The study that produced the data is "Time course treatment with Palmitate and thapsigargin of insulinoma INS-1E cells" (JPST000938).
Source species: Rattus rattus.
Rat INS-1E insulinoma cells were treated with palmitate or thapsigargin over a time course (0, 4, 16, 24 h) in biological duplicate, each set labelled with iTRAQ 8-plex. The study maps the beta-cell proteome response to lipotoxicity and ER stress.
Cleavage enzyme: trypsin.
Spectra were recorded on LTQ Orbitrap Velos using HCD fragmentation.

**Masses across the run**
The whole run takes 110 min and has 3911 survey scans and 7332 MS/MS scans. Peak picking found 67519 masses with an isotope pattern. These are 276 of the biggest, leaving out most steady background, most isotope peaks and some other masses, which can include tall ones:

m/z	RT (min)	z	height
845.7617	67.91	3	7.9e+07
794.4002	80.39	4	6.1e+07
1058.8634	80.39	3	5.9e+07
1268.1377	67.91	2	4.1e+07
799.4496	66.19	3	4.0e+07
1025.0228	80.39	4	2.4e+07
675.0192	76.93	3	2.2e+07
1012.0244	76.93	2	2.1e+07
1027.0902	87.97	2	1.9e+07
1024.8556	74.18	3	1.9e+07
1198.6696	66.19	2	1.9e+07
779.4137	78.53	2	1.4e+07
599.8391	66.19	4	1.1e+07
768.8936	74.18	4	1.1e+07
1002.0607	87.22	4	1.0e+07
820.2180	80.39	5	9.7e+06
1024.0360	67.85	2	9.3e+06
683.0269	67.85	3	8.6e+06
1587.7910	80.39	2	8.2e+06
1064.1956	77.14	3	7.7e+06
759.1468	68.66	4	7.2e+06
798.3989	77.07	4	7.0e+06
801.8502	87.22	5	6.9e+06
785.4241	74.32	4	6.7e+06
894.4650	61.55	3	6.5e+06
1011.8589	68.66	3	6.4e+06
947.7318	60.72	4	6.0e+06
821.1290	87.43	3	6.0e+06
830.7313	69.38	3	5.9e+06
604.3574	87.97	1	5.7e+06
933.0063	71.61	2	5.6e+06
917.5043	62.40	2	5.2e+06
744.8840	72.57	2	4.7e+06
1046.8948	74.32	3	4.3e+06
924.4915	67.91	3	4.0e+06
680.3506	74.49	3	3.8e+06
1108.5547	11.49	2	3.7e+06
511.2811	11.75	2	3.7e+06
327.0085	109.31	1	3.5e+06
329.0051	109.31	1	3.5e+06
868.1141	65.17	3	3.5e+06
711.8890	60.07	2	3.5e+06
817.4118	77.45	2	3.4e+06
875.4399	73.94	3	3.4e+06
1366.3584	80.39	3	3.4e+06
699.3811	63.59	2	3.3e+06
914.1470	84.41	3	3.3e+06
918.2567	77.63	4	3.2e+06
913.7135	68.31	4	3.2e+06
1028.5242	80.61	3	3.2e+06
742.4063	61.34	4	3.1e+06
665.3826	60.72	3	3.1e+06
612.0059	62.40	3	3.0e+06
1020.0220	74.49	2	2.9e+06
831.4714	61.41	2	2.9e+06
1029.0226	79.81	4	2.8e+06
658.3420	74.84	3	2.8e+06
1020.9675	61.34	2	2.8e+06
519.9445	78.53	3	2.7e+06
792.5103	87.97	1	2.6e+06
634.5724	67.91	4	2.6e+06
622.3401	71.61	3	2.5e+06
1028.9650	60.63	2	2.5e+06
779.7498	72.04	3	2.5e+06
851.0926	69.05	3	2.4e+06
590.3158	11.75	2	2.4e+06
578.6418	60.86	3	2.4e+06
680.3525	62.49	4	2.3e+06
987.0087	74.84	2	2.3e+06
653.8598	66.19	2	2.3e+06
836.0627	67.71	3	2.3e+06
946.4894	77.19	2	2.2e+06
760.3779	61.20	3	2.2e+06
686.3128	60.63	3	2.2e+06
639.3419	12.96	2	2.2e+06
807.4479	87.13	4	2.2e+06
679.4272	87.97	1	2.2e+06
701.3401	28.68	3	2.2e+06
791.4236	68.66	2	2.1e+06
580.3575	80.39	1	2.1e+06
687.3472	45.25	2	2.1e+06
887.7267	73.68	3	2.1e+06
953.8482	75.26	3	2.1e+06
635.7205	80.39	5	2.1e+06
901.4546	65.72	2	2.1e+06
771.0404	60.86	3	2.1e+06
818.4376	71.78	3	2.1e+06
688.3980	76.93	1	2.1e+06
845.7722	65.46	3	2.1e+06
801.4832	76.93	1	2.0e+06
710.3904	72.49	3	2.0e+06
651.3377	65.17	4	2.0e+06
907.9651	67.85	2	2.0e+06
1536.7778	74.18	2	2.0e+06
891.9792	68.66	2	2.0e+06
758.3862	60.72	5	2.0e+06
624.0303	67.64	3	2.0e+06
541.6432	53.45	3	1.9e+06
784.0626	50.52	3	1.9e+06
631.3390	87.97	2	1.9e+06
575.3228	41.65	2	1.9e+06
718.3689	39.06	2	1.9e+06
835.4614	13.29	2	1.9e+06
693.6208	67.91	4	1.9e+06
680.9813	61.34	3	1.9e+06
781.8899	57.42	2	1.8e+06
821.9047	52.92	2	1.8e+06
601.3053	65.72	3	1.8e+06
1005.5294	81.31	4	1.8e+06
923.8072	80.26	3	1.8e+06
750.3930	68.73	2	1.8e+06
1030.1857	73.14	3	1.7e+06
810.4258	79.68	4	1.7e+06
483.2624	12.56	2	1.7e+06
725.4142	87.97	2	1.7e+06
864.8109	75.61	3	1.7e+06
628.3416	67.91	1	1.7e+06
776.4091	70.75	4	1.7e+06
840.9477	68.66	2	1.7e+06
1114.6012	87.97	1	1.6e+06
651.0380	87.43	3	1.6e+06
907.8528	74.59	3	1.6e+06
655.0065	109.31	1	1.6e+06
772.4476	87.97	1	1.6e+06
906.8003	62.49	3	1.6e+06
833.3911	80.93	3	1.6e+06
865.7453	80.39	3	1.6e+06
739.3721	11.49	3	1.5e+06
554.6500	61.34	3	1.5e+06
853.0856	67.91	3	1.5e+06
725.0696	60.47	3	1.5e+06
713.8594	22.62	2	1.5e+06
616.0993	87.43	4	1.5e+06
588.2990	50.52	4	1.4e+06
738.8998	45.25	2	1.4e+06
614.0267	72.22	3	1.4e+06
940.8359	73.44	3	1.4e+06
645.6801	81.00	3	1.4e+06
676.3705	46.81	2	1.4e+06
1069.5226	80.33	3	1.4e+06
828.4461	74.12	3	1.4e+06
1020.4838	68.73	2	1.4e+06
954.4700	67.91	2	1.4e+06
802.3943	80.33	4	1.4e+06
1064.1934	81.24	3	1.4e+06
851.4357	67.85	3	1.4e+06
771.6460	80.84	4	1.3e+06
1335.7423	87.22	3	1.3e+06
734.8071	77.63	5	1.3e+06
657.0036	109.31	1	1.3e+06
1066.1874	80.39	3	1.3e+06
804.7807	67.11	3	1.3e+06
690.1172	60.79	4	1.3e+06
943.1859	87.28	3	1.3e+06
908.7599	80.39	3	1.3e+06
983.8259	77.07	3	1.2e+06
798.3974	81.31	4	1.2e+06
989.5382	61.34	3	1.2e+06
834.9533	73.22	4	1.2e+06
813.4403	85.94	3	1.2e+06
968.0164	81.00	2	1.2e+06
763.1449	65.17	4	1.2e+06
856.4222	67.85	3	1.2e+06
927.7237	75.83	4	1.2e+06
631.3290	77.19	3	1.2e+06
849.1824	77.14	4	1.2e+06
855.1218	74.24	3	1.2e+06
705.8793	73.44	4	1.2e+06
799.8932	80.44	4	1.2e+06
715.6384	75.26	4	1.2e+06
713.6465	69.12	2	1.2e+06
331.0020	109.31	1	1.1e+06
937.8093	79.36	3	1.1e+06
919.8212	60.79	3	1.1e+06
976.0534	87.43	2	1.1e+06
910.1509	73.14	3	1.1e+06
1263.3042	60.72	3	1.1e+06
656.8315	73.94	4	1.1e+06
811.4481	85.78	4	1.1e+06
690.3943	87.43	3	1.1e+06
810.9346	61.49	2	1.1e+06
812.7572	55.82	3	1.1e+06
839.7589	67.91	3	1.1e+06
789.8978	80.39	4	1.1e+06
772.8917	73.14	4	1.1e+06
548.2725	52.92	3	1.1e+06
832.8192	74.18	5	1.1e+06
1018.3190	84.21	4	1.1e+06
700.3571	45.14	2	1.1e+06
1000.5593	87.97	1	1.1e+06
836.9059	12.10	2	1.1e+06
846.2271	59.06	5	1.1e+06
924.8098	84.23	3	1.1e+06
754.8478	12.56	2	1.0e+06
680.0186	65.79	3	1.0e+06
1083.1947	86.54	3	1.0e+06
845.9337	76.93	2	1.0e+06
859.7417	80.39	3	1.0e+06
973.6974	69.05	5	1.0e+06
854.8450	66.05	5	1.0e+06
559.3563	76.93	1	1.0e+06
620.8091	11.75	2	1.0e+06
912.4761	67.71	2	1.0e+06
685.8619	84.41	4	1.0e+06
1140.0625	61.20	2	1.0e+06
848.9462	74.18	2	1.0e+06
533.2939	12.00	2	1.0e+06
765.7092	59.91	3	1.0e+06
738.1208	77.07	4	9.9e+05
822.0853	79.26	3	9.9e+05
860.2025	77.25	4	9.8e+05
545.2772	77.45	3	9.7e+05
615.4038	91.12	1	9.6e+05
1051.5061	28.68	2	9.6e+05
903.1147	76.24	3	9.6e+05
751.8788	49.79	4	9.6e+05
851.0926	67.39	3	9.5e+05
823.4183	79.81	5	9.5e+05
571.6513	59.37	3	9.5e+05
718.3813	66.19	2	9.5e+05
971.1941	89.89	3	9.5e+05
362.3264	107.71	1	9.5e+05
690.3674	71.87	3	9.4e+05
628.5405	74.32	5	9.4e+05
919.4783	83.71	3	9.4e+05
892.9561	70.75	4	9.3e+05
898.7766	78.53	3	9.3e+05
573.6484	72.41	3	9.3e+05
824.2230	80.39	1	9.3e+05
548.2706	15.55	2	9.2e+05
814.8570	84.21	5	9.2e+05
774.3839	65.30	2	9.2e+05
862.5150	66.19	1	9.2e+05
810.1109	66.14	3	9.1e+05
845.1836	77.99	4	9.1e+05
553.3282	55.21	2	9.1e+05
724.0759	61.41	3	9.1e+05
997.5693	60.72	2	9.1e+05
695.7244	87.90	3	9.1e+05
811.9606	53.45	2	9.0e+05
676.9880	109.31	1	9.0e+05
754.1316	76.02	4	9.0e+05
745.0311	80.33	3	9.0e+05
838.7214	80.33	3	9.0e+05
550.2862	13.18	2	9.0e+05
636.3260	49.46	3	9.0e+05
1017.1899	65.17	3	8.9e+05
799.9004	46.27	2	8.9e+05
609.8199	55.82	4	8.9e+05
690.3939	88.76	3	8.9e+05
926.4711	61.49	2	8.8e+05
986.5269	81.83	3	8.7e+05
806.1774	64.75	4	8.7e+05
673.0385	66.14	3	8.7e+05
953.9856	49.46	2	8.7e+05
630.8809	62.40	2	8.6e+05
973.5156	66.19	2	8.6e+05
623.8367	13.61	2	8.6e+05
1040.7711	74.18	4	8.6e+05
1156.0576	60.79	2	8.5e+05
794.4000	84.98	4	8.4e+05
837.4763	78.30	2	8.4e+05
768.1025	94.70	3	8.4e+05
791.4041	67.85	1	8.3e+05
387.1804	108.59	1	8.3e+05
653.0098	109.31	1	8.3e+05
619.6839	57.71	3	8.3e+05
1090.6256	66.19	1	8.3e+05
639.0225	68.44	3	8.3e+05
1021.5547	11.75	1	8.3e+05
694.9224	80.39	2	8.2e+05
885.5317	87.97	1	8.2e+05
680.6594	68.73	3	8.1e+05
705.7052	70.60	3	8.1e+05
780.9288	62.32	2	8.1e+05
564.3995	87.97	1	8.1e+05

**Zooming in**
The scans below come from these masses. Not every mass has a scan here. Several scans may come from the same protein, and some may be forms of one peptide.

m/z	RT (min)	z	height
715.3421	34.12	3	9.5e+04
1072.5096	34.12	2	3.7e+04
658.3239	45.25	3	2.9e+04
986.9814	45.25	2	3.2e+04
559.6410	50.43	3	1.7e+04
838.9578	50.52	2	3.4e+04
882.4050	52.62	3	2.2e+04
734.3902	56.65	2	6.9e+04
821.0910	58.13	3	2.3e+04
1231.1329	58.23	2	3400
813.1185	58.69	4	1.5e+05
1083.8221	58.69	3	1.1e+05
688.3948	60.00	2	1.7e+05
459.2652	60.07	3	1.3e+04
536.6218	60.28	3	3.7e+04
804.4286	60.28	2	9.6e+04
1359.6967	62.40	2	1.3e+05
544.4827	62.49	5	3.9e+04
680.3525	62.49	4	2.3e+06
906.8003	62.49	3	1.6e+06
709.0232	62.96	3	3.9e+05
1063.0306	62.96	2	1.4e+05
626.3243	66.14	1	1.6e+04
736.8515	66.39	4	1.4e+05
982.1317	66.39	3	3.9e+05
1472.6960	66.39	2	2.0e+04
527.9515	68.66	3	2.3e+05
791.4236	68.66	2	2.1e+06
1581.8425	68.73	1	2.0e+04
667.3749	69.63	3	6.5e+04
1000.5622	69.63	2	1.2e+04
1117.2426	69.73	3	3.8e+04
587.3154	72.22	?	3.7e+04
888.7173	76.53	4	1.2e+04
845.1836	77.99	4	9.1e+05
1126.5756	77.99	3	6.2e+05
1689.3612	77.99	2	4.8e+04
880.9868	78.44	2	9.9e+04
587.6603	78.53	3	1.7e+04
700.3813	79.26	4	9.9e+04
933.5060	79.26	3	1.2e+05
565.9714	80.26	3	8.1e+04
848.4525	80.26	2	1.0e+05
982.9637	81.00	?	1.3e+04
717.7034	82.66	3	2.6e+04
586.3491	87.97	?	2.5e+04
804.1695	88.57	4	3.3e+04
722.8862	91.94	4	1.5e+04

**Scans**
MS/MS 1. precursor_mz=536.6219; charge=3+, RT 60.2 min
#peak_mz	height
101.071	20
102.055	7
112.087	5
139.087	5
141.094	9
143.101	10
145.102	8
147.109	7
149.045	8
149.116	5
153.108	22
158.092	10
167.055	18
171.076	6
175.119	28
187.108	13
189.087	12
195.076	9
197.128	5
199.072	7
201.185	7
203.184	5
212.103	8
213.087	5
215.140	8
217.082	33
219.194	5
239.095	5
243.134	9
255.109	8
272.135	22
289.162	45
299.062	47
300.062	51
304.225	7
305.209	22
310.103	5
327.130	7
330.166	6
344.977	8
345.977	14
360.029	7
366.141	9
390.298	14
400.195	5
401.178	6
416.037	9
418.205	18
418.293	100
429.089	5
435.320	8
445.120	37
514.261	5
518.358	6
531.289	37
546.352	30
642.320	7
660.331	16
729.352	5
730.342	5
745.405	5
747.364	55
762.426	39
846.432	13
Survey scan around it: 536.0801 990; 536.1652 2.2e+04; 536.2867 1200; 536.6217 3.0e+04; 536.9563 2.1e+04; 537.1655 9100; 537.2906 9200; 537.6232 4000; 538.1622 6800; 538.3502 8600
Assigned peaks: 175.12 is y1, 289.16 is y2, 418.21 is y3, 531.29 is y4, 660.33 is y5, 747.36 is y6, 846.43 is y7, 418.29 is b1, 546.35 is b2, 762.43 is b4, 158.09 is y1-NH3, 272.14 is y2-NH3, 400.20 is y3-H2O, 401.18 is y3-NH3, 514.26 is y4-NH3, 642.32 is y5-H2O, 729.35 is y6-H2O, 730.34 is y6-NH3, 745.41 is b4-NH3, 390.30 is a1, 518.36 is a2, 187.11 is int. VS, 189.09 is int. TD-CO, 199.07 is int. TD-H2O, 215.14 is int. EL-CO, 217.08 is int. TD, 243.13 is int. EL, 330.17 is int. SEL, 101.07 is imm. Q, 102.06 is imm. E, 112.09 is imm. R-NH3, 305.21 is tag ion
Best candidate: (itraq8)-LQTDVSELENR [0.99]

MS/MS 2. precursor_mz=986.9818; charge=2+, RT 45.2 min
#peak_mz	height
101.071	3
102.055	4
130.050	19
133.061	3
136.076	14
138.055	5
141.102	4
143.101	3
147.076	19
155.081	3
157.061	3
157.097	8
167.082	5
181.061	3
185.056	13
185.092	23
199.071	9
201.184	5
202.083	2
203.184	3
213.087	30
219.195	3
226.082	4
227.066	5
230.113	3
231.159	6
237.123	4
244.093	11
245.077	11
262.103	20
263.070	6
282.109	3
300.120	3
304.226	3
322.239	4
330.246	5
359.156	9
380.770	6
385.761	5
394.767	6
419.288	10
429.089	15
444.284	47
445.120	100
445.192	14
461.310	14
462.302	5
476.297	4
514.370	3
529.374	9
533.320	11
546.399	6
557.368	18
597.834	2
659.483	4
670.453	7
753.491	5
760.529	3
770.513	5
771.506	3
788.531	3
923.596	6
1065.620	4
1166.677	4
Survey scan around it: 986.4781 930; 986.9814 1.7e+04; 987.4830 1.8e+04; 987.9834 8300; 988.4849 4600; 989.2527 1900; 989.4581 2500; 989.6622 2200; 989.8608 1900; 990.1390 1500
Assigned peaks: 147.08 is y1, 262.10 is y2, 359.16 is y3, 461.31 is b1, 788.53 is b4, 1065.62 is b6, 597.83 is b7++, 130.05 is y1-NH3, 244.09 is y2-H2O, 245.08 is y2-NH3, 557.37 is b2-NH3, 670.45 is b3-NH3, 770.51 is b4-H2O, 771.51 is b4-NH3, 546.40 is a2, 659.48 is a3, 760.53 is a4, 282.11 is int. DSP-H2O, 300.12 is int. DSP, 101.07 is imm. Q, 102.06 is imm. E, 136.08 is imm. Y
Best candidate: (itraq8)-RIITYNEAM(ox)DSPDQ [0.99]

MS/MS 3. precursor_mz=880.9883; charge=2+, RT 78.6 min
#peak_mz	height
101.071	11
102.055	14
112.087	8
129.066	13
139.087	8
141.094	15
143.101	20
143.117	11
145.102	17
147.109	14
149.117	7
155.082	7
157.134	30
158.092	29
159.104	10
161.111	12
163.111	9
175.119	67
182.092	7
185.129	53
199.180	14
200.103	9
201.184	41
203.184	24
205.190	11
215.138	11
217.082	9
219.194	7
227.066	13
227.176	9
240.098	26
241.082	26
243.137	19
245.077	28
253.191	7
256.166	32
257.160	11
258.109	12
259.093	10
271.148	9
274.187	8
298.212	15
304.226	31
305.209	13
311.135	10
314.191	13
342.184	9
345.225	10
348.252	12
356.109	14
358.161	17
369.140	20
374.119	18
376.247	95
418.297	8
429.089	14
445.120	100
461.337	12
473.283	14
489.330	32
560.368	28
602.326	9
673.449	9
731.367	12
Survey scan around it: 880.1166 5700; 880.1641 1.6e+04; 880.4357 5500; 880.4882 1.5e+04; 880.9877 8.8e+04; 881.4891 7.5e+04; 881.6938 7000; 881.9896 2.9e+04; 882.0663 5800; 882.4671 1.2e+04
Assigned peaks: 175.12 is y1, 274.19 is y2, 345.23 is y3, 473.28 is y4, 602.33 is y5, 731.37 is y6, 376.25 is b1, 489.33 is b2, 560.37 is b3, 673.45 is b4, 158.09 is y1-NH3, 257.16 is y2-NH3, 348.25 is a1, 461.34 is a2, 298.21 is int. LAL, 356.11 is int. EDE-H2O, 358.16 is int. LED, 374.12 is int. EDE, 101.07 is imm. Q, 102.06 is imm. E, 112.09 is imm. R-NH3, 305.21 is tag ion
Best candidate: (itraq8)-ALALLEDEEQAVR [0.99]

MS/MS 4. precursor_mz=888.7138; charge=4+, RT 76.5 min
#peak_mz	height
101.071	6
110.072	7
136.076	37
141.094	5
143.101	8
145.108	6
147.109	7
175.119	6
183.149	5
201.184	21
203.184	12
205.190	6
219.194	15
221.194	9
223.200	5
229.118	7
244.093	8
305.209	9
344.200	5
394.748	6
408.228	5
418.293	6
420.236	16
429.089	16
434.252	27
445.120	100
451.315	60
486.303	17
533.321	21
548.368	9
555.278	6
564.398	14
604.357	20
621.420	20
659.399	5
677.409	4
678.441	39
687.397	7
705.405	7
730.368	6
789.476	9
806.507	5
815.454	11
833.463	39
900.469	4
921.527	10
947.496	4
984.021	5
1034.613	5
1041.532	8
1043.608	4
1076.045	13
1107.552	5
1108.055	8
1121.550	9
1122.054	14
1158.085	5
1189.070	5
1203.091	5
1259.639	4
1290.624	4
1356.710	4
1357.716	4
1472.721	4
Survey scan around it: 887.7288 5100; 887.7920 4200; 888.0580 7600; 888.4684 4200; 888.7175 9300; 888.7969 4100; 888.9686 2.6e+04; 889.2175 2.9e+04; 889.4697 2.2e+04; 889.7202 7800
Assigned peaks: 451.32 is y1, 564.40 is y2, 621.42 is y3, 678.44 is y4, 806.51 is y5, 921.53 is y6, 1034.61 is y7, 434.25 is b1, 533.32 is b2, 604.36 is b3, 705.41 is b4, 833.46 is b5, 1043.61 is b7, 984.02 is b15++, 1041.53 is b16++, 1121.55 is b17++, 1203.09 is b18++, 1259.64 is b19++, 789.48 is y5-NH3, 687.40 is b4-H2O, 815.45 is b5-H2O, 677.41 is a4, 229.12 is int. DL, 244.09 is int. QD, 555.28 is int. PLTQD, 101.07 is imm. Q, 110.07 is imm. H, 136.08 is imm. Y, 305.21 is tag ion, 1122.05 is b17++ iso1
Best candidate: (itraq8)-EVATQPLTQDLLSHEDC(cam)YILDQGGLK(itraq8) [0.99]

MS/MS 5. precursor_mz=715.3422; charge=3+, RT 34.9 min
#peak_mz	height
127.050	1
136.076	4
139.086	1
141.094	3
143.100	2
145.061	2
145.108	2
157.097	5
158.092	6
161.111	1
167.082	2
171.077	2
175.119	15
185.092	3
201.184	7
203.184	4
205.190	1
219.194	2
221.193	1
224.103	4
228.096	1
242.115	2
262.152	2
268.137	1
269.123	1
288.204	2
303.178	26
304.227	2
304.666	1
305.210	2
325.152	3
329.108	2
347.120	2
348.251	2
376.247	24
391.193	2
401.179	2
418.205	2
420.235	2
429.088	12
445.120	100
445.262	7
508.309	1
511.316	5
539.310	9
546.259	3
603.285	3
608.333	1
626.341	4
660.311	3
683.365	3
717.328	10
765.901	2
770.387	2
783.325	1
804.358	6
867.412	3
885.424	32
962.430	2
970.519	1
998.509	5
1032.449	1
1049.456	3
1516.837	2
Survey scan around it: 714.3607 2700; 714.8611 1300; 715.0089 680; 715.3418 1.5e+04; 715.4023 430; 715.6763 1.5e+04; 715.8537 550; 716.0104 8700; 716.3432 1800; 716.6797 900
Assigned peaks: 175.12 is y1, 303.18 is y3, 418.21 is y4, 546.26 is y6, 603.29 is y7, 660.31 is y8, 717.33 is y9, 804.36 is y10, 962.43 is y12, 1049.46 is y13, 376.25 is b1, 539.31 is b2, 626.34 is b3, 683.37 is b4, 770.39 is b5, 885.42 is b6, 998.51 is b7, 158.09 is y1-NH3, 401.18 is y4-NH3, 1032.45 is y13-NH3, 608.33 is b3-H2O, 867.41 is b6-H2O, 348.25 is a1, 511.32 is a2, 970.52 is a7, 127.05 is int. SG-H2O, 145.06 is int. SG, 157.10 is int. PS-CO, 167.08 is int. PS-H2O, 185.09 is int. PS, 224.10 is int. PSG-H2O, 242.12 is int. PSG, 347.12 is int. SGSD, 136.08 is imm. Y, 305.21 is tag ion
Best candidate: (itraq8)-AYSGSDLPSGTSGGGGADGAR [0.99]

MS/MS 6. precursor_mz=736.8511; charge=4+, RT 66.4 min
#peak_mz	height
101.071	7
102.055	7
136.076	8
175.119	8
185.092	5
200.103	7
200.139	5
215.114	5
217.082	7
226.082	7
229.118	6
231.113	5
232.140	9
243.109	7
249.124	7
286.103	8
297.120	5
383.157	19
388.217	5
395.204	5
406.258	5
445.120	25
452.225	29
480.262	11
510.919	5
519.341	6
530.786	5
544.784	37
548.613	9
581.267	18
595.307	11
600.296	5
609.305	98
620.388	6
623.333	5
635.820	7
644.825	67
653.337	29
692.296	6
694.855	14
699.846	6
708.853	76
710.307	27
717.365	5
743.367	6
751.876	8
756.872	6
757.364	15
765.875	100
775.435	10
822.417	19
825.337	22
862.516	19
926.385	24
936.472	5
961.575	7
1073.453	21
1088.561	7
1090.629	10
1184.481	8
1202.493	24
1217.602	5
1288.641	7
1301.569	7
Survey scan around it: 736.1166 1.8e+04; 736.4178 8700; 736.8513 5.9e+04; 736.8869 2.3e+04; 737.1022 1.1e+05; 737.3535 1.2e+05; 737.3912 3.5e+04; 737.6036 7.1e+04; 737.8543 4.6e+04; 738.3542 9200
Assigned peaks: 175.12 is y1, 232.14 is y2, 395.20 is y3, 452.23 is y4, 581.27 is y5, 710.31 is y6, 825.34 is y7, 926.39 is y8, 1073.45 is y9, 1202.49 is y10, 1301.57 is y11, 775.44 is b4, 480.26 is b6++, 1088.56 is b7, 544.78 is b7++, 1217.60 is b8, 609.31 is b8++, 1288.64 is b9, 644.83 is b9++, 708.85 is b10++, 765.88 is b11++, 822.42 is b12++, 936.47 is b14++, 215.11 is y2-NH3, 692.30 is y6-H2O, 1184.48 is y10-H2O, 600.30 is b8-H2O++, 635.82 is b9-H2O++, 699.85 is b10-H2O++, 756.87 is b11-H2O++, 757.36 is b11-NH3++, 185.09 is int. PS, 200.10 is int. AQ, 217.08 is int. SE, 229.12 is int. VE, 231.11 is int. FT-H2O, 243.11 is int. QN, 249.12 is int. FT, 101.07 is imm. Q, 102.06 is imm. E, 136.08 is imm. Y
Best candidate: (itraq8)-ARENPSEEAQNLVEFTDEEGYGR [0.99]

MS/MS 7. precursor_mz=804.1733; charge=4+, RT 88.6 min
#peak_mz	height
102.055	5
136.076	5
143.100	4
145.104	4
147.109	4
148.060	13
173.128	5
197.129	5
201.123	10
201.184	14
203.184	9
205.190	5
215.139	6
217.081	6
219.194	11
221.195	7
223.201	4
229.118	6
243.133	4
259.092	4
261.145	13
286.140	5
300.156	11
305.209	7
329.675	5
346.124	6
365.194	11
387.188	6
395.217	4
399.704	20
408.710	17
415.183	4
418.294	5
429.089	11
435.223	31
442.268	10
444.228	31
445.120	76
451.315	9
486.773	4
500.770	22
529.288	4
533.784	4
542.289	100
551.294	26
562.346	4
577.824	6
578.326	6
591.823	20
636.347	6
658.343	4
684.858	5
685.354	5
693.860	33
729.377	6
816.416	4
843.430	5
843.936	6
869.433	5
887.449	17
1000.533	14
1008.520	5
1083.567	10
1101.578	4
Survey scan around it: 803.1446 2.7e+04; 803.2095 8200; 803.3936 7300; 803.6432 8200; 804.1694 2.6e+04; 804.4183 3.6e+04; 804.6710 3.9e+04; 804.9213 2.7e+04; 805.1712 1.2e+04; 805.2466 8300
Assigned peaks: 148.06 is y1, 261.15 is y2, 442.27 is b1, 658.34 is b3, 329.68 is b3++, 729.38 is b4, 365.19 is b4++, 816.42 is b5, 408.71 is b5++, 887.45 is b6, 444.23 is b6++, 1000.53 is b7, 500.77 is b7++, 1101.58 is b8, 551.29 is b8++, 636.35 is b10++, 693.86 is b11++, 843.43 is b14++, 243.13 is y2-H2O, 399.70 is b5-H2O++, 869.43 is b6-H2O, 435.22 is b6-H2O++, 1083.57 is b8-H2O, 542.29 is b8-H2O++, 591.82 is b9-H2O++, 684.86 is b11-H2O++, 173.13 is int. TV-CO, 197.13 is int. LT-H2O, 201.12 is int. TV, 215.14 is int. LT, 217.08 is int. SE, 229.12 is int. DL, 259.09 is int. EE, 286.14 is int. VAD, 300.16 is int. ADL, 346.12 is int. ESE, 387.19 is int. TVAD, 415.18 is int. DLAD, 562.35 is int. K(itraq8)E, 102.06 is imm. E, 305.21 is tag ion, 685.35 is b11-H2O++ iso1, 843.94 is b14++ iso1
Best candidate: (itraq8)-HSEASALTVADLADLFTK(itraq8)ESEELE [0.99]

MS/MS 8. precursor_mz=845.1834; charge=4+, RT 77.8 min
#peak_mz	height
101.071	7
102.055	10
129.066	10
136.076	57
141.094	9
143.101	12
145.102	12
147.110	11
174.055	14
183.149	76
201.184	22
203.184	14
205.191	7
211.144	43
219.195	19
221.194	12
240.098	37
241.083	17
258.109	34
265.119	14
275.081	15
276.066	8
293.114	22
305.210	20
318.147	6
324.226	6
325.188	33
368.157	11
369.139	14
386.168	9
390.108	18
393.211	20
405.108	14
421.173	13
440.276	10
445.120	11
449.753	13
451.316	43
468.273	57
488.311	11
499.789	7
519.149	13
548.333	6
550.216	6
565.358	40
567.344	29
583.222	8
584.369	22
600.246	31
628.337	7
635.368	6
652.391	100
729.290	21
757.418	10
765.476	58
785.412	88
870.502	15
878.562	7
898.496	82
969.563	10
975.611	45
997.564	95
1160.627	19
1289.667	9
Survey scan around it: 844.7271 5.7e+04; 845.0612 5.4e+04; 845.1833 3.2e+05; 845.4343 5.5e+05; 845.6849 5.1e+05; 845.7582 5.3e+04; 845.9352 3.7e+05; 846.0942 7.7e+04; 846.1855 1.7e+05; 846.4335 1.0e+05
Assigned peaks: 451.32 is y1, 565.36 is y2, 652.39 is y3, 765.48 is y4, 878.56 is y5, 975.61 is y6, 488.31 is y6++, 468.27 is b1, 567.34 is b2, 785.41 is b3, 898.50 is b4, 997.56 is b5, 1160.63 is b6, 1289.67 is b7, 548.33 is y2-NH3, 635.37 is y3-NH3, 440.28 is a1, 757.42 is a3, 870.50 is a4, 969.56 is a5, 183.15 is int. PL-CO, 211.14 is int. PL, 240.10 is int. EQ-H2O, 258.11 is int. EQ, 265.12 is int. YE-CO, 275.08 is int. NC(cam), 276.07 is int. C(cam)D, 293.11 is int. YE, 318.15 is int. VW(diox), 324.23 is int. PIL, 325.19 is int. PLN, 368.16 is int. QEQ-H2O, 386.17 is int. QEQ, 390.11 is int. NC(cam)D, 405.11 is int. C(cam)DE, 421.17 is int. YEQ, 519.15 is int. NC(cam)DE, 550.22 is int. YEQE, 600.25 is int. PLNC(cam)D, 729.29 is int. PLNC(cam)DE, 101.07 is imm. Q, 102.06 is imm. E, 136.08 is imm. Y, 305.21 is tag ion
Best candidate: (itraq8)-YVW(diox)LVYEQEQPLNC(cam)DEPILSNK(itraq8) [0.90]

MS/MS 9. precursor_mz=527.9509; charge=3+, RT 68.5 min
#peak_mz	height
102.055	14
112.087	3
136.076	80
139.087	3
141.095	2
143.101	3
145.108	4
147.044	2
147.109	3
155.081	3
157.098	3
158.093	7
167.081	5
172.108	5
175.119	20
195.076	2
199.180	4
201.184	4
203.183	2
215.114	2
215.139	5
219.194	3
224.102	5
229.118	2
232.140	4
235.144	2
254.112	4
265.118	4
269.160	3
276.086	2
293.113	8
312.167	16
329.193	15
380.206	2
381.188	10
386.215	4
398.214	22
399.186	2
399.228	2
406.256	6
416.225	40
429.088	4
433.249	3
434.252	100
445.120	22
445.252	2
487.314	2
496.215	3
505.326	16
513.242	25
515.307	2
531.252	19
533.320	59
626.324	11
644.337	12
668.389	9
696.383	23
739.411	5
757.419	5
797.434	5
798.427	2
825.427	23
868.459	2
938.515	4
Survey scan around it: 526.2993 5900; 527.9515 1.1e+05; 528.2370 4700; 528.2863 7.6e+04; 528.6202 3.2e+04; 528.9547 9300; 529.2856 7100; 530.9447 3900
Assigned peaks: 175.12 is y1, 232.14 is y2, 329.19 is y3, 416.23 is y4, 531.25 is y5, 644.34 is y6, 757.42 is y7, 434.25 is b1, 533.32 is b2, 696.38 is b3, 825.43 is b4, 938.52 is b5, 158.09 is y1-NH3, 215.11 is y2-NH3, 312.17 is y3-NH3, 398.21 is y4-H2O, 513.24 is y5-H2O, 626.32 is y6-H2O, 739.41 is y7-H2O, 868.46 is y8-H2O, 515.31 is b2-H2O, 406.26 is a1, 505.33 is a2, 668.39 is a3, 797.43 is a4, 155.08 is int. PG, 229.12 is int. LD, 265.12 is int. YE-CO, 293.11 is int. YE, 102.06 is imm. E, 112.09 is imm. R-NH3, 136.08 is imm. Y, 798.43 is a4 iso1
Best candidate: (itraq8)-EVYELLDSPGR [0.99]

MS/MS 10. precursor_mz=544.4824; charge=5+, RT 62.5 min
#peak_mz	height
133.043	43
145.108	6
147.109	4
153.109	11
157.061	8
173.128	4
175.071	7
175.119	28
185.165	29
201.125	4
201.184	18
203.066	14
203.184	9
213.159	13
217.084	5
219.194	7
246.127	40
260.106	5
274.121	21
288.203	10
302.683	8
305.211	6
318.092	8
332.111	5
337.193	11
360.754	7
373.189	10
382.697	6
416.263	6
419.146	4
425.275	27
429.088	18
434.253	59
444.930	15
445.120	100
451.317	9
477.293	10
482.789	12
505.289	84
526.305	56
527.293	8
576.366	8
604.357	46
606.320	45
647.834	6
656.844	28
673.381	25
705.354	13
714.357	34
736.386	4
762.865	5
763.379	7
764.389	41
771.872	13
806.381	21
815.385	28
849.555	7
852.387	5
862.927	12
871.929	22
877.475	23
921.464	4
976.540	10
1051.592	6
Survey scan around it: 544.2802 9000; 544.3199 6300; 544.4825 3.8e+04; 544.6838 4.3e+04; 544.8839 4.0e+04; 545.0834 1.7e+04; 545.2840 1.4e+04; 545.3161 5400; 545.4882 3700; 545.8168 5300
Assigned peaks: 175.12 is y1, 288.20 is y2, 360.75 is y3++, 849.56 is y4, 425.28 is y4++, 482.79 is y5++, 1051.59 is y6, 526.31 is y6++, 606.32 is y7++, 656.84 is y8++, 714.36 is y9++, 771.87 is y10++, 815.39 is y11++, 871.93 is y12++, 921.46 is y13++, 434.25 is b1, 505.29 is b2, 604.36 is b3, 764.39 is b4, 877.48 is b5, 976.54 is b6, 647.83 is y8-H2O++, 705.35 is y9-H2O++, 762.87 is y10-H2O++, 806.38 is y11-H2O++, 862.93 is y12-H2O++, 477.29 is a2, 576.37 is a3, 736.39 is a4, 173.13 is int. LS-CO, 175.07 is int. SD-CO, 185.17 is int. IV-CO, 201.13 is int. LS, 203.07 is int. SD, 213.16 is int. IV, 217.08 is int. DT, 246.13 is int. C(cam)I-CO, 260.11 is int. VC(cam), 274.12 is int. C(cam)I, 318.09 is int. SDD, 332.11 is int. DDT, 373.19 is int. VC(cam)I, 419.15 is int. SDDT, 133.04 is imm. C(cam), 305.21 is tag ion, 763.38 is y10-H2O++ iso1
Best candidate: (itraq8)-EAVC(cam)IVLSDDTC(cam)SDEK(itraq8)IR [0.99]

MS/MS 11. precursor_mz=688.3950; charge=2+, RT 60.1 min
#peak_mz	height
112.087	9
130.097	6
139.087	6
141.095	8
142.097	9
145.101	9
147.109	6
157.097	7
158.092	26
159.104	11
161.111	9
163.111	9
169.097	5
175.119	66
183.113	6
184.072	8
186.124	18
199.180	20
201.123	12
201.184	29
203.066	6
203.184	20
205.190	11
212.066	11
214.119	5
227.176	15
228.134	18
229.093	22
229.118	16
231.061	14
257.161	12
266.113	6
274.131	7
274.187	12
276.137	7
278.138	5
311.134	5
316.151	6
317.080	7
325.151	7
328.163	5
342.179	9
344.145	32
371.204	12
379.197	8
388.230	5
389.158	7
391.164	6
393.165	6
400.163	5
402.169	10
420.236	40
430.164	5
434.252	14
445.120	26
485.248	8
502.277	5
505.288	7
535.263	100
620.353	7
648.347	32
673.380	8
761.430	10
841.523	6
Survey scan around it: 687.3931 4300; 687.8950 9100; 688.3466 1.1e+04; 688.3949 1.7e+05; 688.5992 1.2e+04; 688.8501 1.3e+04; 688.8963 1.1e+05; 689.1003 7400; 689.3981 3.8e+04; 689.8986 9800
Assigned peaks: 175.12 is y1, 274.19 is y2, 388.23 is y3, 502.28 is y4, 841.52 is y7, 420.24 is b1, 535.26 is b2, 648.35 is b3, 761.43 is b4, 158.09 is y1-NH3, 257.16 is y2-NH3, 371.20 is y3-NH3, 485.25 is y4-NH3, 620.35 is a3, 328.16 is int. NNV, 342.18 is int. LNN, 112.09 is imm. R-NH3
Best candidate: (itraq8)-DDLLLNNVR [0.99]

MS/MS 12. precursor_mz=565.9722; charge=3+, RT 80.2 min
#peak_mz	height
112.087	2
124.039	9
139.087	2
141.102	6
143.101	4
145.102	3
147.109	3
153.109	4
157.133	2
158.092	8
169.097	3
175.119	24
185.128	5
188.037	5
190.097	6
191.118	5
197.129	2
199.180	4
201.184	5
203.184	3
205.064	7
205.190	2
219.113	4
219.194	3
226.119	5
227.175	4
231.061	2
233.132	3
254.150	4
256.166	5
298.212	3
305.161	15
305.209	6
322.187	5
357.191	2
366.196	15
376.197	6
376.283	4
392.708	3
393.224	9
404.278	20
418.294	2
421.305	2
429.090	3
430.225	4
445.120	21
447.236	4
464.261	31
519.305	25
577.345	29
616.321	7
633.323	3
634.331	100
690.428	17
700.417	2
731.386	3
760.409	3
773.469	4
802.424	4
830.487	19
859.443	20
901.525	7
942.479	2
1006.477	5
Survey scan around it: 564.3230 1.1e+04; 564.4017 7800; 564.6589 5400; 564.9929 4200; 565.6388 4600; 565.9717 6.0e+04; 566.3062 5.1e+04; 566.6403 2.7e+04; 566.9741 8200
Assigned peaks: 175.12 is y1, 322.19 is y2, 393.22 is y3, 464.26 is y4, 577.35 is y5, 690.43 is y6, 404.28 is b1, 519.31 is b2, 634.33 is b3, 731.39 is b4, 802.42 is b5, 859.44 is b6, 1006.48 is b7, 158.09 is y1-NH3, 305.16 is y2-NH3, 376.20 is y3-NH3, 447.24 is y4-NH3, 773.47 is y7-CH4SO, 830.49 is y8-CH4SO, 901.53 is y9-CH4SO, 616.32 is b3-H2O, 942.48 is b7-CH4SO, 376.28 is a1, 141.10 is int. PA-CO, 157.13 is int. LA-CO, 169.10 is int. PA, 185.13 is int. LA, 191.12 is int. AF-CO, 199.18 is int. LL-CO, 205.06 is int. GM(ox), 219.11 is int. AF, 226.12 is int. PAG, 227.18 is int. LL, 231.06 is int. DD, 256.17 is int. LAA, 298.21 is int. LLA, 112.09 is imm. R-NH3, 305.21 is tag ion
Best candidate: (itraq8)-VDDPAGM(ox)LLAAFR [0.99]

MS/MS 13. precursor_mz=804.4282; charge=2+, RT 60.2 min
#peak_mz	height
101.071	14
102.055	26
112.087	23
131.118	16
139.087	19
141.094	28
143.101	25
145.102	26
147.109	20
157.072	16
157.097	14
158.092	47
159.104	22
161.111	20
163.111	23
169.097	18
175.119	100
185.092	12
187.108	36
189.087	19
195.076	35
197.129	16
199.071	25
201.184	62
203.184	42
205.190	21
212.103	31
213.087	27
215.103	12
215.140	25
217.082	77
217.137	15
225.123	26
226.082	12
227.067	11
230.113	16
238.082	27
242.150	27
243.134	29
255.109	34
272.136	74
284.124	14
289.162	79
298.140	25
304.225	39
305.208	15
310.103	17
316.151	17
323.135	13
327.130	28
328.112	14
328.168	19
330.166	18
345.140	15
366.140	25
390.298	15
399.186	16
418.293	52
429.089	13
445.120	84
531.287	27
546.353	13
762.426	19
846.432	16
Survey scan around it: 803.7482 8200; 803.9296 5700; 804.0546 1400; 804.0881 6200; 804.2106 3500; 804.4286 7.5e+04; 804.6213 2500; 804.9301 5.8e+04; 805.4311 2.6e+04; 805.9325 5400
The same neutral mass as scan 1, at another charge and at about the same time. The peaks in common include scan 1's b1, b2, b4, y1, y2, y4 and y7.
Assigned peaks: 175.12 is y1, 289.16 is y2, 531.29 is y4, 846.43 is y7, 418.29 is b1, 546.35 is b2, 762.43 is b4, 158.09 is y1-NH3, 272.14 is y2-NH3, 390.30 is a1, 298.14 is int. TDV-H2O, 316.15 is int. TDV, 327.13 is int. QTD-H2O, 330.17 is int. SEL, 345.14 is int. QTD, 101.07 is imm. Q, 102.06 is imm. E, 112.09 is imm. R-NH3, 305.21 is tag ion
Best candidate: (itraq8)-LQTDVSELENR [0.99]

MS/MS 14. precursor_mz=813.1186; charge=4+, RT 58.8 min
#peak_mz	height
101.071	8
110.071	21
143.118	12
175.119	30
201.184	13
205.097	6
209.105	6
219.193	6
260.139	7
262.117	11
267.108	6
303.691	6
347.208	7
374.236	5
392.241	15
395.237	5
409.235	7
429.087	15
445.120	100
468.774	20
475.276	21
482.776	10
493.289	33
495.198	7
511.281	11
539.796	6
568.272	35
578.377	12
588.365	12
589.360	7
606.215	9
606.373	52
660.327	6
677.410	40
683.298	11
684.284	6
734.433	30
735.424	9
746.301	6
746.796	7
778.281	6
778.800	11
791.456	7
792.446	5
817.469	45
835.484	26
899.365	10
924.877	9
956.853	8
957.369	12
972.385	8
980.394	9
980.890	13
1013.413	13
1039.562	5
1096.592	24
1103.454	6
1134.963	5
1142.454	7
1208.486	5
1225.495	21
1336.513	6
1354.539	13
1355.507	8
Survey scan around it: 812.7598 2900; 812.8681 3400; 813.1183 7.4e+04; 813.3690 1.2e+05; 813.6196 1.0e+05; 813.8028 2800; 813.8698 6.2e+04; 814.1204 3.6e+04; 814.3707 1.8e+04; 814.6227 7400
Assigned peaks: 175.12 is y1, 568.27 is y4, 683.30 is y5, 899.37 is y7, 1013.41 is y8, 1142.45 is y9, 956.85 is y16++, 392.24 is b1, 493.29 is b2, 606.37 is b3, 677.41 is b4, 734.43 is b5, 835.48 is b6, 1039.56 is b8, 1096.59 is b9, 1225.50 is y10-CH4SO, 1354.54 is y11-CH4SO, 475.28 is b2-H2O, 588.37 is b3-H2O, 817.47 is b6-H2O, 578.38 is a3, 205.10 is int. FG, 209.11 is int. AH, 262.12 is int. FGG, 267.11 is int. HE, 101.07 is imm. Q, 110.07 is imm. H, 589.36 is b3-H2O iso1, 735.42 is b5 iso1, 957.37 is y16++ iso1
Best candidate: (itraq8)-STLAGTFGGLQGDNAHEM(ox)ENSEDTYER [0.99]

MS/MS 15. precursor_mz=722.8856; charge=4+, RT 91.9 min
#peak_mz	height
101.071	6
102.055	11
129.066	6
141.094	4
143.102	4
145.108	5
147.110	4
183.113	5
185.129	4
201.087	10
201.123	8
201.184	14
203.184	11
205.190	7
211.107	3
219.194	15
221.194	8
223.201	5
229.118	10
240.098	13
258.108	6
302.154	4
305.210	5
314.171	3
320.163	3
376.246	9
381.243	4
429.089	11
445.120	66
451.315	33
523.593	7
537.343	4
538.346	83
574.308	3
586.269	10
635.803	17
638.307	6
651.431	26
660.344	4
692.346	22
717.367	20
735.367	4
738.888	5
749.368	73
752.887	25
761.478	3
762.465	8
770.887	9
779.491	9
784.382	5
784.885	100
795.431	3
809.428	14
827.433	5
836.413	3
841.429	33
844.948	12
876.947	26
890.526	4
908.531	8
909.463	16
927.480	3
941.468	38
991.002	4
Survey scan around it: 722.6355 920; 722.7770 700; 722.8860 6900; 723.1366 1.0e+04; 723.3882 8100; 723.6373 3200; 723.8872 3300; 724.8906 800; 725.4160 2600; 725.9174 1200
Assigned peaks: 451.32 is y1, 538.35 is y2, 651.43 is y3, 779.49 is y4, 908.53 is y5, 376.25 is b1, 638.31 is b3, 586.27 is b7++, 635.80 is b8++, 692.35 is b9++, 749.37 is b10++, 784.89 is b11++, 841.43 is b12++, 876.95 is b13++, 941.47 is b14++, 991.00 is b15++, 761.48 is y4-H2O, 762.47 is y4-NH3, 381.24 is y4-H2O++, 890.53 is y5-H2O, 574.31 is b3-CH4SO, 836.41 is b5-CH4SO, 183.11 is int. LS-H2O, 185.13 is int. AL, 201.09 is int. AE, 201.12 is int. LS, 211.11 is int. EV-H2O, 229.12 is int. EV, 240.10 is int. EQ-H2O, 258.11 is int. EQ, 314.17 is int. LAE, 101.07 is imm. Q, 102.06 is imm. E, 305.21 is tag ion
Best candidate: (itraq8)-AM(ox)DFDRDVLNALAEVEQLSK(itraq8) [0.99]

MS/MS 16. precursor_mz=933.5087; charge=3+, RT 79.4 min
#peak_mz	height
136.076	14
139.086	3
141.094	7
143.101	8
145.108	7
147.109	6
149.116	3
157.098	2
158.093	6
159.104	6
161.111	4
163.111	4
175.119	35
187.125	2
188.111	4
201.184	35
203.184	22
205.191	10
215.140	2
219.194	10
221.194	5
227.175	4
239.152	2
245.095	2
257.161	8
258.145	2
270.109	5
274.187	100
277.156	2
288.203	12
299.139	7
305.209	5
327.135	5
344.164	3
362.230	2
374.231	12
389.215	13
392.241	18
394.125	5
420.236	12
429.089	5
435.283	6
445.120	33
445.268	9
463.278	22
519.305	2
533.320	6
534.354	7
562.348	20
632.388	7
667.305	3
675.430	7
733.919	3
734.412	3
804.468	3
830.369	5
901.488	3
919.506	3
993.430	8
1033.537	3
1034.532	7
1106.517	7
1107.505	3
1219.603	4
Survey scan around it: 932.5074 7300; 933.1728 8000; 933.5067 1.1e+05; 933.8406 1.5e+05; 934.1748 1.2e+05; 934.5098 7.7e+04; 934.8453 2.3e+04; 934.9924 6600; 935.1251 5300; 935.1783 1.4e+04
Assigned peaks: 175.12 is y1, 274.19 is y2, 389.22 is y3, 667.31 is y5, 830.37 is y6, 993.43 is y7, 1106.52 is y8, 1219.60 is y9, 392.24 is b1, 463.28 is b2, 562.35 is b3, 675.43 is b4, 919.51 is b6, 1034.53 is b7, 733.92 is b8++, 158.09 is y1-NH3, 257.16 is y2-NH3, 445.27 is b2-H2O, 901.49 is b6-H2O, 435.28 is a2, 534.35 is a3, 227.18 is int. LL, 277.16 is int. LY, 299.14 is int. YY-CO, 327.14 is int. YY, 394.13 is int. YDD, 136.08 is imm. Y, 305.21 is tag ion, 734.41 is b8++ iso1, 1107.51 is y8 iso1
Best candidate: (itraq8)-SAVLEDDK(itraq8)LLLYYYDDVR [0.99]

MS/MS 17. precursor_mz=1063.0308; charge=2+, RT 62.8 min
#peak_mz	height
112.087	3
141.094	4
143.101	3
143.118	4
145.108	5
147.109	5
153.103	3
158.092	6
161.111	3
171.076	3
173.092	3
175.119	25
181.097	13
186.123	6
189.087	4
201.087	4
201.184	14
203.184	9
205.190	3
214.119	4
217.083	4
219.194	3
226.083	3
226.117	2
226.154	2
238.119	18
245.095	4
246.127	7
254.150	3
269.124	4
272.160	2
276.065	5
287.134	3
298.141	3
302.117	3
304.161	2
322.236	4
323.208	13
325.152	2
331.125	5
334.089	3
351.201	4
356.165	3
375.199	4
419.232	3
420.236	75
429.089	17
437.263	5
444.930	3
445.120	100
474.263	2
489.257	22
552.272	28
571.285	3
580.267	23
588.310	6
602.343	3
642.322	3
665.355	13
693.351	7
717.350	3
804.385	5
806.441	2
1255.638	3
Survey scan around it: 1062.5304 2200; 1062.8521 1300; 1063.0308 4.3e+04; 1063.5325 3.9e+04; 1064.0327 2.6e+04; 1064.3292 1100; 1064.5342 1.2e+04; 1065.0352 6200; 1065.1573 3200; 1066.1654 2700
Assigned peaks: 175.12 is y1, 304.16 is y2, 375.20 is y3, 474.26 is y4, 588.31 is y5, 717.35 is y6, 804.39 is y7, 420.24 is b1, 580.27 is b2, 693.35 is b3, 806.44 is b4, 158.09 is y1-NH3, 287.13 is y2-NH3, 571.29 is y5-NH3, 1255.64 is y12-CH4SO, 552.27 is a2, 665.36 is a3, 254.15 is int. GIT-H2O, 272.16 is int. GIT, 302.12 is int. PM(ox)G, 331.13 is int. SEN, 112.09 is imm. R-NH3
Best candidate: (itraq8)-DC(cam)LIPM(ox)GITSENVAER [0.99]

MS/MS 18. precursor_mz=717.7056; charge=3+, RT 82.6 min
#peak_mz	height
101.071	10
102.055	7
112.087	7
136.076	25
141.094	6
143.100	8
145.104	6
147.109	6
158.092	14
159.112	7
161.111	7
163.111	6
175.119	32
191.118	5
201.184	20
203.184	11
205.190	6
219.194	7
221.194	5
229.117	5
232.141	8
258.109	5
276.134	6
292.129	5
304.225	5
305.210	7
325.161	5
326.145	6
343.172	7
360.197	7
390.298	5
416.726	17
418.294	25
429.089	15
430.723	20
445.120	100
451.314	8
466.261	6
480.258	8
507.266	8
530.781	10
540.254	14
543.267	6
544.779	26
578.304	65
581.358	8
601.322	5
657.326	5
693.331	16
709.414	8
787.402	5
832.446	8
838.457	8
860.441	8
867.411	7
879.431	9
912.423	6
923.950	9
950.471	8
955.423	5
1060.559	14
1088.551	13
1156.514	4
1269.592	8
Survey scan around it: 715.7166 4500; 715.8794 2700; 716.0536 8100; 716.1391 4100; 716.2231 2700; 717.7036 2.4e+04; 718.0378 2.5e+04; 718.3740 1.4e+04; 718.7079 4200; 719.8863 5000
Assigned peaks: 175.12 is y1, 232.14 is y2, 360.20 is y3, 507.27 is y4, 578.30 is y5, 693.33 is y6, 879.43 is y8, 950.47 is y9, 867.41 is y15++, 418.29 is b1, 581.36 is b2, 709.41 is b3, 860.44 is b4, 1088.55 is b6, 158.09 is y1-NH3, 343.17 is y3-NH3, 390.30 is a1, 832.45 is a4, 1060.56 is a6, 101.07 is imm. Q, 102.06 is imm. E, 112.09 is imm. R-NH3, 136.08 is imm. Y, 305.21 is tag ion
Best candidate: (itraq8)-LYQEVEIASVDAFQGR + a sodium ion in place of a proton (+21.982 Da) (site open) [0.90]

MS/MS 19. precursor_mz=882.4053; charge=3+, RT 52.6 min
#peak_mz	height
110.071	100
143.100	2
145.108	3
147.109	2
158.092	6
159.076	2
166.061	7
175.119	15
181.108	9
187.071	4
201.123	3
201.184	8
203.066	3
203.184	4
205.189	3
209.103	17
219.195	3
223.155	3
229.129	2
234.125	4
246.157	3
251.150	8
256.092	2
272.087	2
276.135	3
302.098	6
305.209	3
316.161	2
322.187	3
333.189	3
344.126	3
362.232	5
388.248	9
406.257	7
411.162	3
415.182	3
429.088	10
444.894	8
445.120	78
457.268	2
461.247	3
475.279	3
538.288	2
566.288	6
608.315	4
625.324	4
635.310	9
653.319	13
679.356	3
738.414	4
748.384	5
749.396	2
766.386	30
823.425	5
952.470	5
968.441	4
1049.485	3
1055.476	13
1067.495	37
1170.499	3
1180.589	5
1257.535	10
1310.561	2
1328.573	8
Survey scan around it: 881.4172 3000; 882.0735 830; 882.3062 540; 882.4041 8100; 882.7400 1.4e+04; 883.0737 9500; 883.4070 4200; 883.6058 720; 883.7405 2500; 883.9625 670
Assigned peaks: 175.12 is y1, 246.16 is y2, 333.19 is y3, 461.25 is y4, 608.32 is y5, 679.36 is y6, 968.44 is y9, 1055.48 is y10, 1170.50 is y11, 1257.54 is y12, 1328.57 is y13, 406.26 is b1, 566.29 is b2, 653.32 is b3, 823.43 is b5, 952.47 is b6, 1067.50 is b7, 1180.59 is b8, 158.09 is y1-NH3, 229.13 is y2-NH3, 316.16 is y3-NH3, 1310.56 is y13-H2O, 635.31 is b3-H2O, 748.38 is b4-H2O, 1049.49 is b7-H2O, 538.29 is a2, 625.32 is a3, 159.08 is int. AS, 181.11 is int. HA-CO, 187.07 is int. GE, 201.12 is int. SL, 203.07 is int. SD, 209.10 is int. HA, 223.16 is int. IH-CO, 251.15 is int. IH, 276.14 is int. FQ, 302.10 is int. GED, 322.19 is int. IHA, 411.16 is int. HASD, 415.18 is int. LGED, 110.07 is imm. H, 305.21 is tag ion, 749.40 is b4-H2O iso1
Best candidate: (itraq8)-TC(cam)SLGEDIHASDSSDSAFQSAR [0.99]

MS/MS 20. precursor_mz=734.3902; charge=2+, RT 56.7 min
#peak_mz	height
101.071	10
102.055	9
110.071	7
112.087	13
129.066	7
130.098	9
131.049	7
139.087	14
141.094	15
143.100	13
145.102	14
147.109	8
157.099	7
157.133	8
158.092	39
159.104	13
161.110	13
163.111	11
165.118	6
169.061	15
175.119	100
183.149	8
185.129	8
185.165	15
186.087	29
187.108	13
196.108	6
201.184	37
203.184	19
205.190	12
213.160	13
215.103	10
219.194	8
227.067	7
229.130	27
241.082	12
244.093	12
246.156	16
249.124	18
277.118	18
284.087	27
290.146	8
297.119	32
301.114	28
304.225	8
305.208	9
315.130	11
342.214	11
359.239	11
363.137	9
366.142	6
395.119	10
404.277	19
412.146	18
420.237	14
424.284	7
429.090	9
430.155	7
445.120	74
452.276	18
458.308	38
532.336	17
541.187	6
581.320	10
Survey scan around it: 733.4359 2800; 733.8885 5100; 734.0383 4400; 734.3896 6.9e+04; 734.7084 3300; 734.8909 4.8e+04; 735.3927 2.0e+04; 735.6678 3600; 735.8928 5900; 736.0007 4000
Assigned peaks: 175.12 is y1, 246.16 is y2, 359.24 is y3, 458.31 is y4, 452.28 is b1, 581.32 is b2, 158.09 is y1-NH3, 229.13 is y2-NH3, 342.21 is y3-NH3, 424.28 is a1, 297.12 is int. EGQ-H2O, 301.11 is int. GQD, 315.13 is int. EGQ, 430.16 is int. EGQD, 101.07 is imm. Q, 102.06 is imm. E, 112.09 is imm. R-NH3, 305.21 is tag ion
Best candidate: (itraq8)-FEEGQDVLAR [0.99]

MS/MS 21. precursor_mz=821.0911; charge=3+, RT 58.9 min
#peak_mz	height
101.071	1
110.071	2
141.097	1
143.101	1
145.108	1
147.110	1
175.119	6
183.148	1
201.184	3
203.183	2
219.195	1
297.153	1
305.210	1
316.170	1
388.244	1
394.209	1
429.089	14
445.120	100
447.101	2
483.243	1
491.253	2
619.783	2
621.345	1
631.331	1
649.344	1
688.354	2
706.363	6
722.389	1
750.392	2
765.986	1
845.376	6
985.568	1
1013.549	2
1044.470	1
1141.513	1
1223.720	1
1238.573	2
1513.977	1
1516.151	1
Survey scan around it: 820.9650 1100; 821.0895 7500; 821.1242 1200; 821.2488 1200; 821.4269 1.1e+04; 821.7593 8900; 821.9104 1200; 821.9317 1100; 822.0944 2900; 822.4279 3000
Assigned peaks: 175.12 is y1, 845.38 is y9, 1044.47 is y11, 1141.51 is y12, 1238.57 is y13, 619.78 is y13++, 649.34 is b4, 706.36 is b5, 1013.55 is b8, 631.33 is b4-H2O, 688.35 is b5-H2O, 621.35 is a4, 985.57 is a8, 101.07 is imm. Q, 305.21 is tag ion
Best candidate: (itraq8)-GEGTGPPLPLPPAQPGAESGGDR [0.90]

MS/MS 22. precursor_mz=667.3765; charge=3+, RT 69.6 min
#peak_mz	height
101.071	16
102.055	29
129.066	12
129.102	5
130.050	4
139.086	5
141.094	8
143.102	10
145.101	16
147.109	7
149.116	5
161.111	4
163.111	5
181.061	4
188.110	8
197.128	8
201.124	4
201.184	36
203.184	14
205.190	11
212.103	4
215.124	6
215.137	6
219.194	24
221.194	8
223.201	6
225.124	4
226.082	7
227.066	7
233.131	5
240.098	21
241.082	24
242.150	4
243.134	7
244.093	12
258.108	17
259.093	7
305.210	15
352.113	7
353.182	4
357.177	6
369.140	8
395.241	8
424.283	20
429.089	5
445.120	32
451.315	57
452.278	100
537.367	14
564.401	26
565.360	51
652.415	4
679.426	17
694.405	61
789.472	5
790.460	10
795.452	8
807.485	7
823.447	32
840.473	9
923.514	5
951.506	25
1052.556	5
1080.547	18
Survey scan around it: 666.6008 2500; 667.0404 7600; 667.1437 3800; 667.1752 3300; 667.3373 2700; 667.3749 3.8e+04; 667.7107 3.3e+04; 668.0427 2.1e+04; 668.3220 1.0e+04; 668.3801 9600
Assigned peaks: 451.32 is y1, 564.40 is y2, 679.43 is y3, 807.49 is y4, 452.28 is b1, 565.36 is b2, 694.41 is b3, 823.45 is b4, 951.51 is b5, 1080.55 is b6, 789.47 is y4-H2O, 790.46 is y4-NH3, 395.24 is y4-H2O++, 424.28 is a1, 537.37 is a2, 795.45 is a4, 923.51 is a5, 1052.56 is a6, 215.14 is int. LE-CO, 225.12 is int. LE-H2O, 240.10 is int. EQ-H2O, 241.08 is int. EE-H2O, 242.15 is int. IQ, 243.13 is int. LE, 244.09 is int. QD, 258.11 is int. EQ, 259.09 is int. EE, 357.18 is int. IQD, 101.07 is imm. Q, 102.06 is imm. E, 305.21 is tag ion
Best candidate: (itraq8)-FLEEQEIQDLK(itraq8) [0.99]

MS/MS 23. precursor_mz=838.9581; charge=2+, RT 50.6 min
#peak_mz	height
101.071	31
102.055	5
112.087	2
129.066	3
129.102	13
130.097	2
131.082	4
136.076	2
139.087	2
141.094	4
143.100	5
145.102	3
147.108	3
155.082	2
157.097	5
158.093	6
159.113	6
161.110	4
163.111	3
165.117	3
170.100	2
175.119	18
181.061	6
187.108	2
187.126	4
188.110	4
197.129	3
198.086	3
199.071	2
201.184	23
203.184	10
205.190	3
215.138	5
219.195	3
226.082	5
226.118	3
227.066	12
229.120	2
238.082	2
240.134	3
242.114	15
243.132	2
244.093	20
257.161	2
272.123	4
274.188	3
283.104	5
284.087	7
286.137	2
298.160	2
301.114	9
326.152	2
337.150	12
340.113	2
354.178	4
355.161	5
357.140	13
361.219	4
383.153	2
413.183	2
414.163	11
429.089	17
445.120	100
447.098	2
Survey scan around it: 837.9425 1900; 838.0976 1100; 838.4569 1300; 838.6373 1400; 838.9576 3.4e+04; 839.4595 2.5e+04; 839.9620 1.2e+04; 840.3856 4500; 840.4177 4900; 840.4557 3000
Assigned peaks: 175.12 is y1, 274.19 is y2, 361.22 is y3, 242.11 is b2, 357.14 is b3, 414.16 is b4, 158.09 is y1-NH3, 257.16 is y2-NH3, 340.11 is b3-NH3, 101.07 is imm. Q, 102.06 is imm. E, 112.09 is imm. R-NH3
Best candidate: (ac)-AQDGVELEK(itraq8)SVR [0.99]

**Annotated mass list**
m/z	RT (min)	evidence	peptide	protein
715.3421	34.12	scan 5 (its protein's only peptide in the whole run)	(itraq8)-AYSGSDLPSGTSGGGGADGAR	Znrf2 (rests on one peptide)
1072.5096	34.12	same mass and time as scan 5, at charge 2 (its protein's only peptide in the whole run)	(itraq8)-AYSGSDLPSGTSGGGGADGAR	Znrf2 (rests on one peptide)
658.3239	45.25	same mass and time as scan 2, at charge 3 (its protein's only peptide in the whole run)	(itraq8)-RIITYNEAM(ox)DSPDQ	Nufip2 (rests on one peptide)
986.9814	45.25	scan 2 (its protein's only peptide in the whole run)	(itraq8)-RIITYNEAM(ox)DSPDQ	Nufip2 (rests on one peptide)
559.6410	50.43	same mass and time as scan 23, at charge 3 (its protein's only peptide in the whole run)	(ac)-AQDGVELEK(itraq8)SVR	Shfl (rests on one peptide)
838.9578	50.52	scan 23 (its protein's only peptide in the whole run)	(ac)-AQDGVELEK(itraq8)SVR	Shfl (rests on one peptide)
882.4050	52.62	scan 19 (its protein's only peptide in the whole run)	(itraq8)-TC(cam)SLGEDIHASDSSDSAFQSAR	Prickle1 (rests on one peptide)
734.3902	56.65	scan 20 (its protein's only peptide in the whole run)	(itraq8)-FEEGQDVLAR	Mtf2 (rests on one peptide)
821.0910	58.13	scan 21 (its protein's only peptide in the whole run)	(itraq8)-GEGTGPPLPLPPAQPGAESGGDR	Atad3a (rests on one peptide)
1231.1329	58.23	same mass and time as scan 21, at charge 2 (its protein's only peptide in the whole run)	(itraq8)-GEGTGPPLPLPPAQPGAESGGDR	Atad3a (rests on one peptide)
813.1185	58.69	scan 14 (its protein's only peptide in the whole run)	(itraq8)-STLAGTFGGLQGDNAHEM(ox)ENSEDTYER	Rem2 (rests on one peptide)
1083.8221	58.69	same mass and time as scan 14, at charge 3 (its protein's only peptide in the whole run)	(itraq8)-STLAGTFGGLQGDNAHEM(ox)ENSEDTYER	Rem2 (rests on one peptide)
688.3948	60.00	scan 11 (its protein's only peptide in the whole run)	(itraq8)-DDLLLNNVR	Naxd (rests on one peptide)
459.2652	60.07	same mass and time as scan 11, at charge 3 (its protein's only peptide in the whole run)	(itraq8)-DDLLLNNVR	Naxd (rests on one peptide)
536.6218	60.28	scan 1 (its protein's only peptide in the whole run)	(itraq8)-LQTDVSELENR	Lztfl1 (rests on one peptide)
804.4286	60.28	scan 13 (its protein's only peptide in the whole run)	(itraq8)-LQTDVSELENR	Lztfl1 (rests on one peptide)
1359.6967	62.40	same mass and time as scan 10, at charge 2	(itraq8)-EAVC(cam)IVLSDDTC(cam)SDEK(itraq8)IR	Vcp
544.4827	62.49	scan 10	(itraq8)-EAVC(cam)IVLSDDTC(cam)SDEK(itraq8)IR	Vcp
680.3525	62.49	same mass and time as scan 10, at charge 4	(itraq8)-EAVC(cam)IVLSDDTC(cam)SDEK(itraq8)IR	Vcp
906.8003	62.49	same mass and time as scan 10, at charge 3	(itraq8)-EAVC(cam)IVLSDDTC(cam)SDEK(itraq8)IR	Vcp
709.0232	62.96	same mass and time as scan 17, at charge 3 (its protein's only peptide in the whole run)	(itraq8)-DC(cam)LIPM(ox)GITSENVAER	Acaa1a (or a close relative) (rests on one peptide)
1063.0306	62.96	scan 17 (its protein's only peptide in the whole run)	(itraq8)-DC(cam)LIPM(ox)GITSENVAER	Acaa1a (or a close relative) (rests on one peptide)
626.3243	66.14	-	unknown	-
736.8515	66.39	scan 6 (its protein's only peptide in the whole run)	(itraq8)-ARENPSEEAQNLVEFTDEEGYGR	Sf3a3 (rests on one peptide)
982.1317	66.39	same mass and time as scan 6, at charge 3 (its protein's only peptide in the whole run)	(itraq8)-ARENPSEEAQNLVEFTDEEGYGR	Sf3a3 (rests on one peptide)
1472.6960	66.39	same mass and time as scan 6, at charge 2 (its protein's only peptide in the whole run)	(itraq8)-ARENPSEEAQNLVEFTDEEGYGR	Sf3a3 (rests on one peptide)
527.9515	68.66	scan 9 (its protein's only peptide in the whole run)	(itraq8)-EVYELLDSPGR	Paics (rests on one peptide)
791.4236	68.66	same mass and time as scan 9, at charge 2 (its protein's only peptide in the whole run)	(itraq8)-EVYELLDSPGR	Paics (rests on one peptide)
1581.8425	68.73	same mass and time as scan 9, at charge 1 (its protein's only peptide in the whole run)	(itraq8)-EVYELLDSPGR	Paics (rests on one peptide)
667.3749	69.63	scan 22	(itraq8)-FLEEQEIQDLK(itraq8)	Pfkfb2
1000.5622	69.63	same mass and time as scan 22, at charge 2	(itraq8)-FLEEQEIQDLK(itraq8)	Pfkfb2
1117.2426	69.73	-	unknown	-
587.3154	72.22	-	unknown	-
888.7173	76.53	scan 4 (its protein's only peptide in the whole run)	(itraq8)-EVATQPLTQDLLSHEDC(cam)YILDQGGLK(itraq8)	Vil1 (rests on one peptide)
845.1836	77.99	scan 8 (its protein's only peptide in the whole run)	(itraq8)-YVW(diox)LVYEQEQPLNC(cam)DEPILSNK(itraq8)	Pebp1 (rests on one peptide)
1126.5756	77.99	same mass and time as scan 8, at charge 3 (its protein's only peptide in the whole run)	(itraq8)-YVW(diox)LVYEQEQPLNC(cam)DEPILSNK(itraq8)	Pebp1 (rests on one peptide)
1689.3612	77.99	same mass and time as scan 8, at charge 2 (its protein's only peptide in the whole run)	(itraq8)-YVW(diox)LVYEQEQPLNC(cam)DEPILSNK(itraq8)	Pebp1 (rests on one peptide)
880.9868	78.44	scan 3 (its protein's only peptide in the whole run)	(itraq8)-ALALLEDEEQAVR	Esyt2 (rests on one peptide)
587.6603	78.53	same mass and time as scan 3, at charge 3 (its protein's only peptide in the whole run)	(itraq8)-ALALLEDEEQAVR	Esyt2 (rests on one peptide)
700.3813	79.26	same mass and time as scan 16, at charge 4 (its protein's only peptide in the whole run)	(itraq8)-SAVLEDDK(itraq8)LLLYYYDDVR	Acsl1 (rests on one peptide)
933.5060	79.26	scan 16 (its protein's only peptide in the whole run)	(itraq8)-SAVLEDDK(itraq8)LLLYYYDDVR	Acsl1 (rests on one peptide)
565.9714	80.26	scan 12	(itraq8)-VDDPAGM(ox)LLAAFR	Tapbp
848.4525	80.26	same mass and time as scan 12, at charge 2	(itraq8)-VDDPAGM(ox)LLAAFR	Tapbp
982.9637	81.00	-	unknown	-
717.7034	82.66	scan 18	(itraq8)-LYQEVEIASVDAFQGR + a sodium ion in place of a proton (+21.982 Da) (site open)	Upf1
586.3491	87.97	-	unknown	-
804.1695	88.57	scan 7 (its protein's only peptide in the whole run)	(itraq8)-HSEASALTVADLADLFTK(itraq8)ESEELE	Shprh (rests on one peptide)
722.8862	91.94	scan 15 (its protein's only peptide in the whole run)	(itraq8)-AM(ox)DFDRDVLNALAEVEQLSK(itraq8)	Lamb1 (rests on one peptide)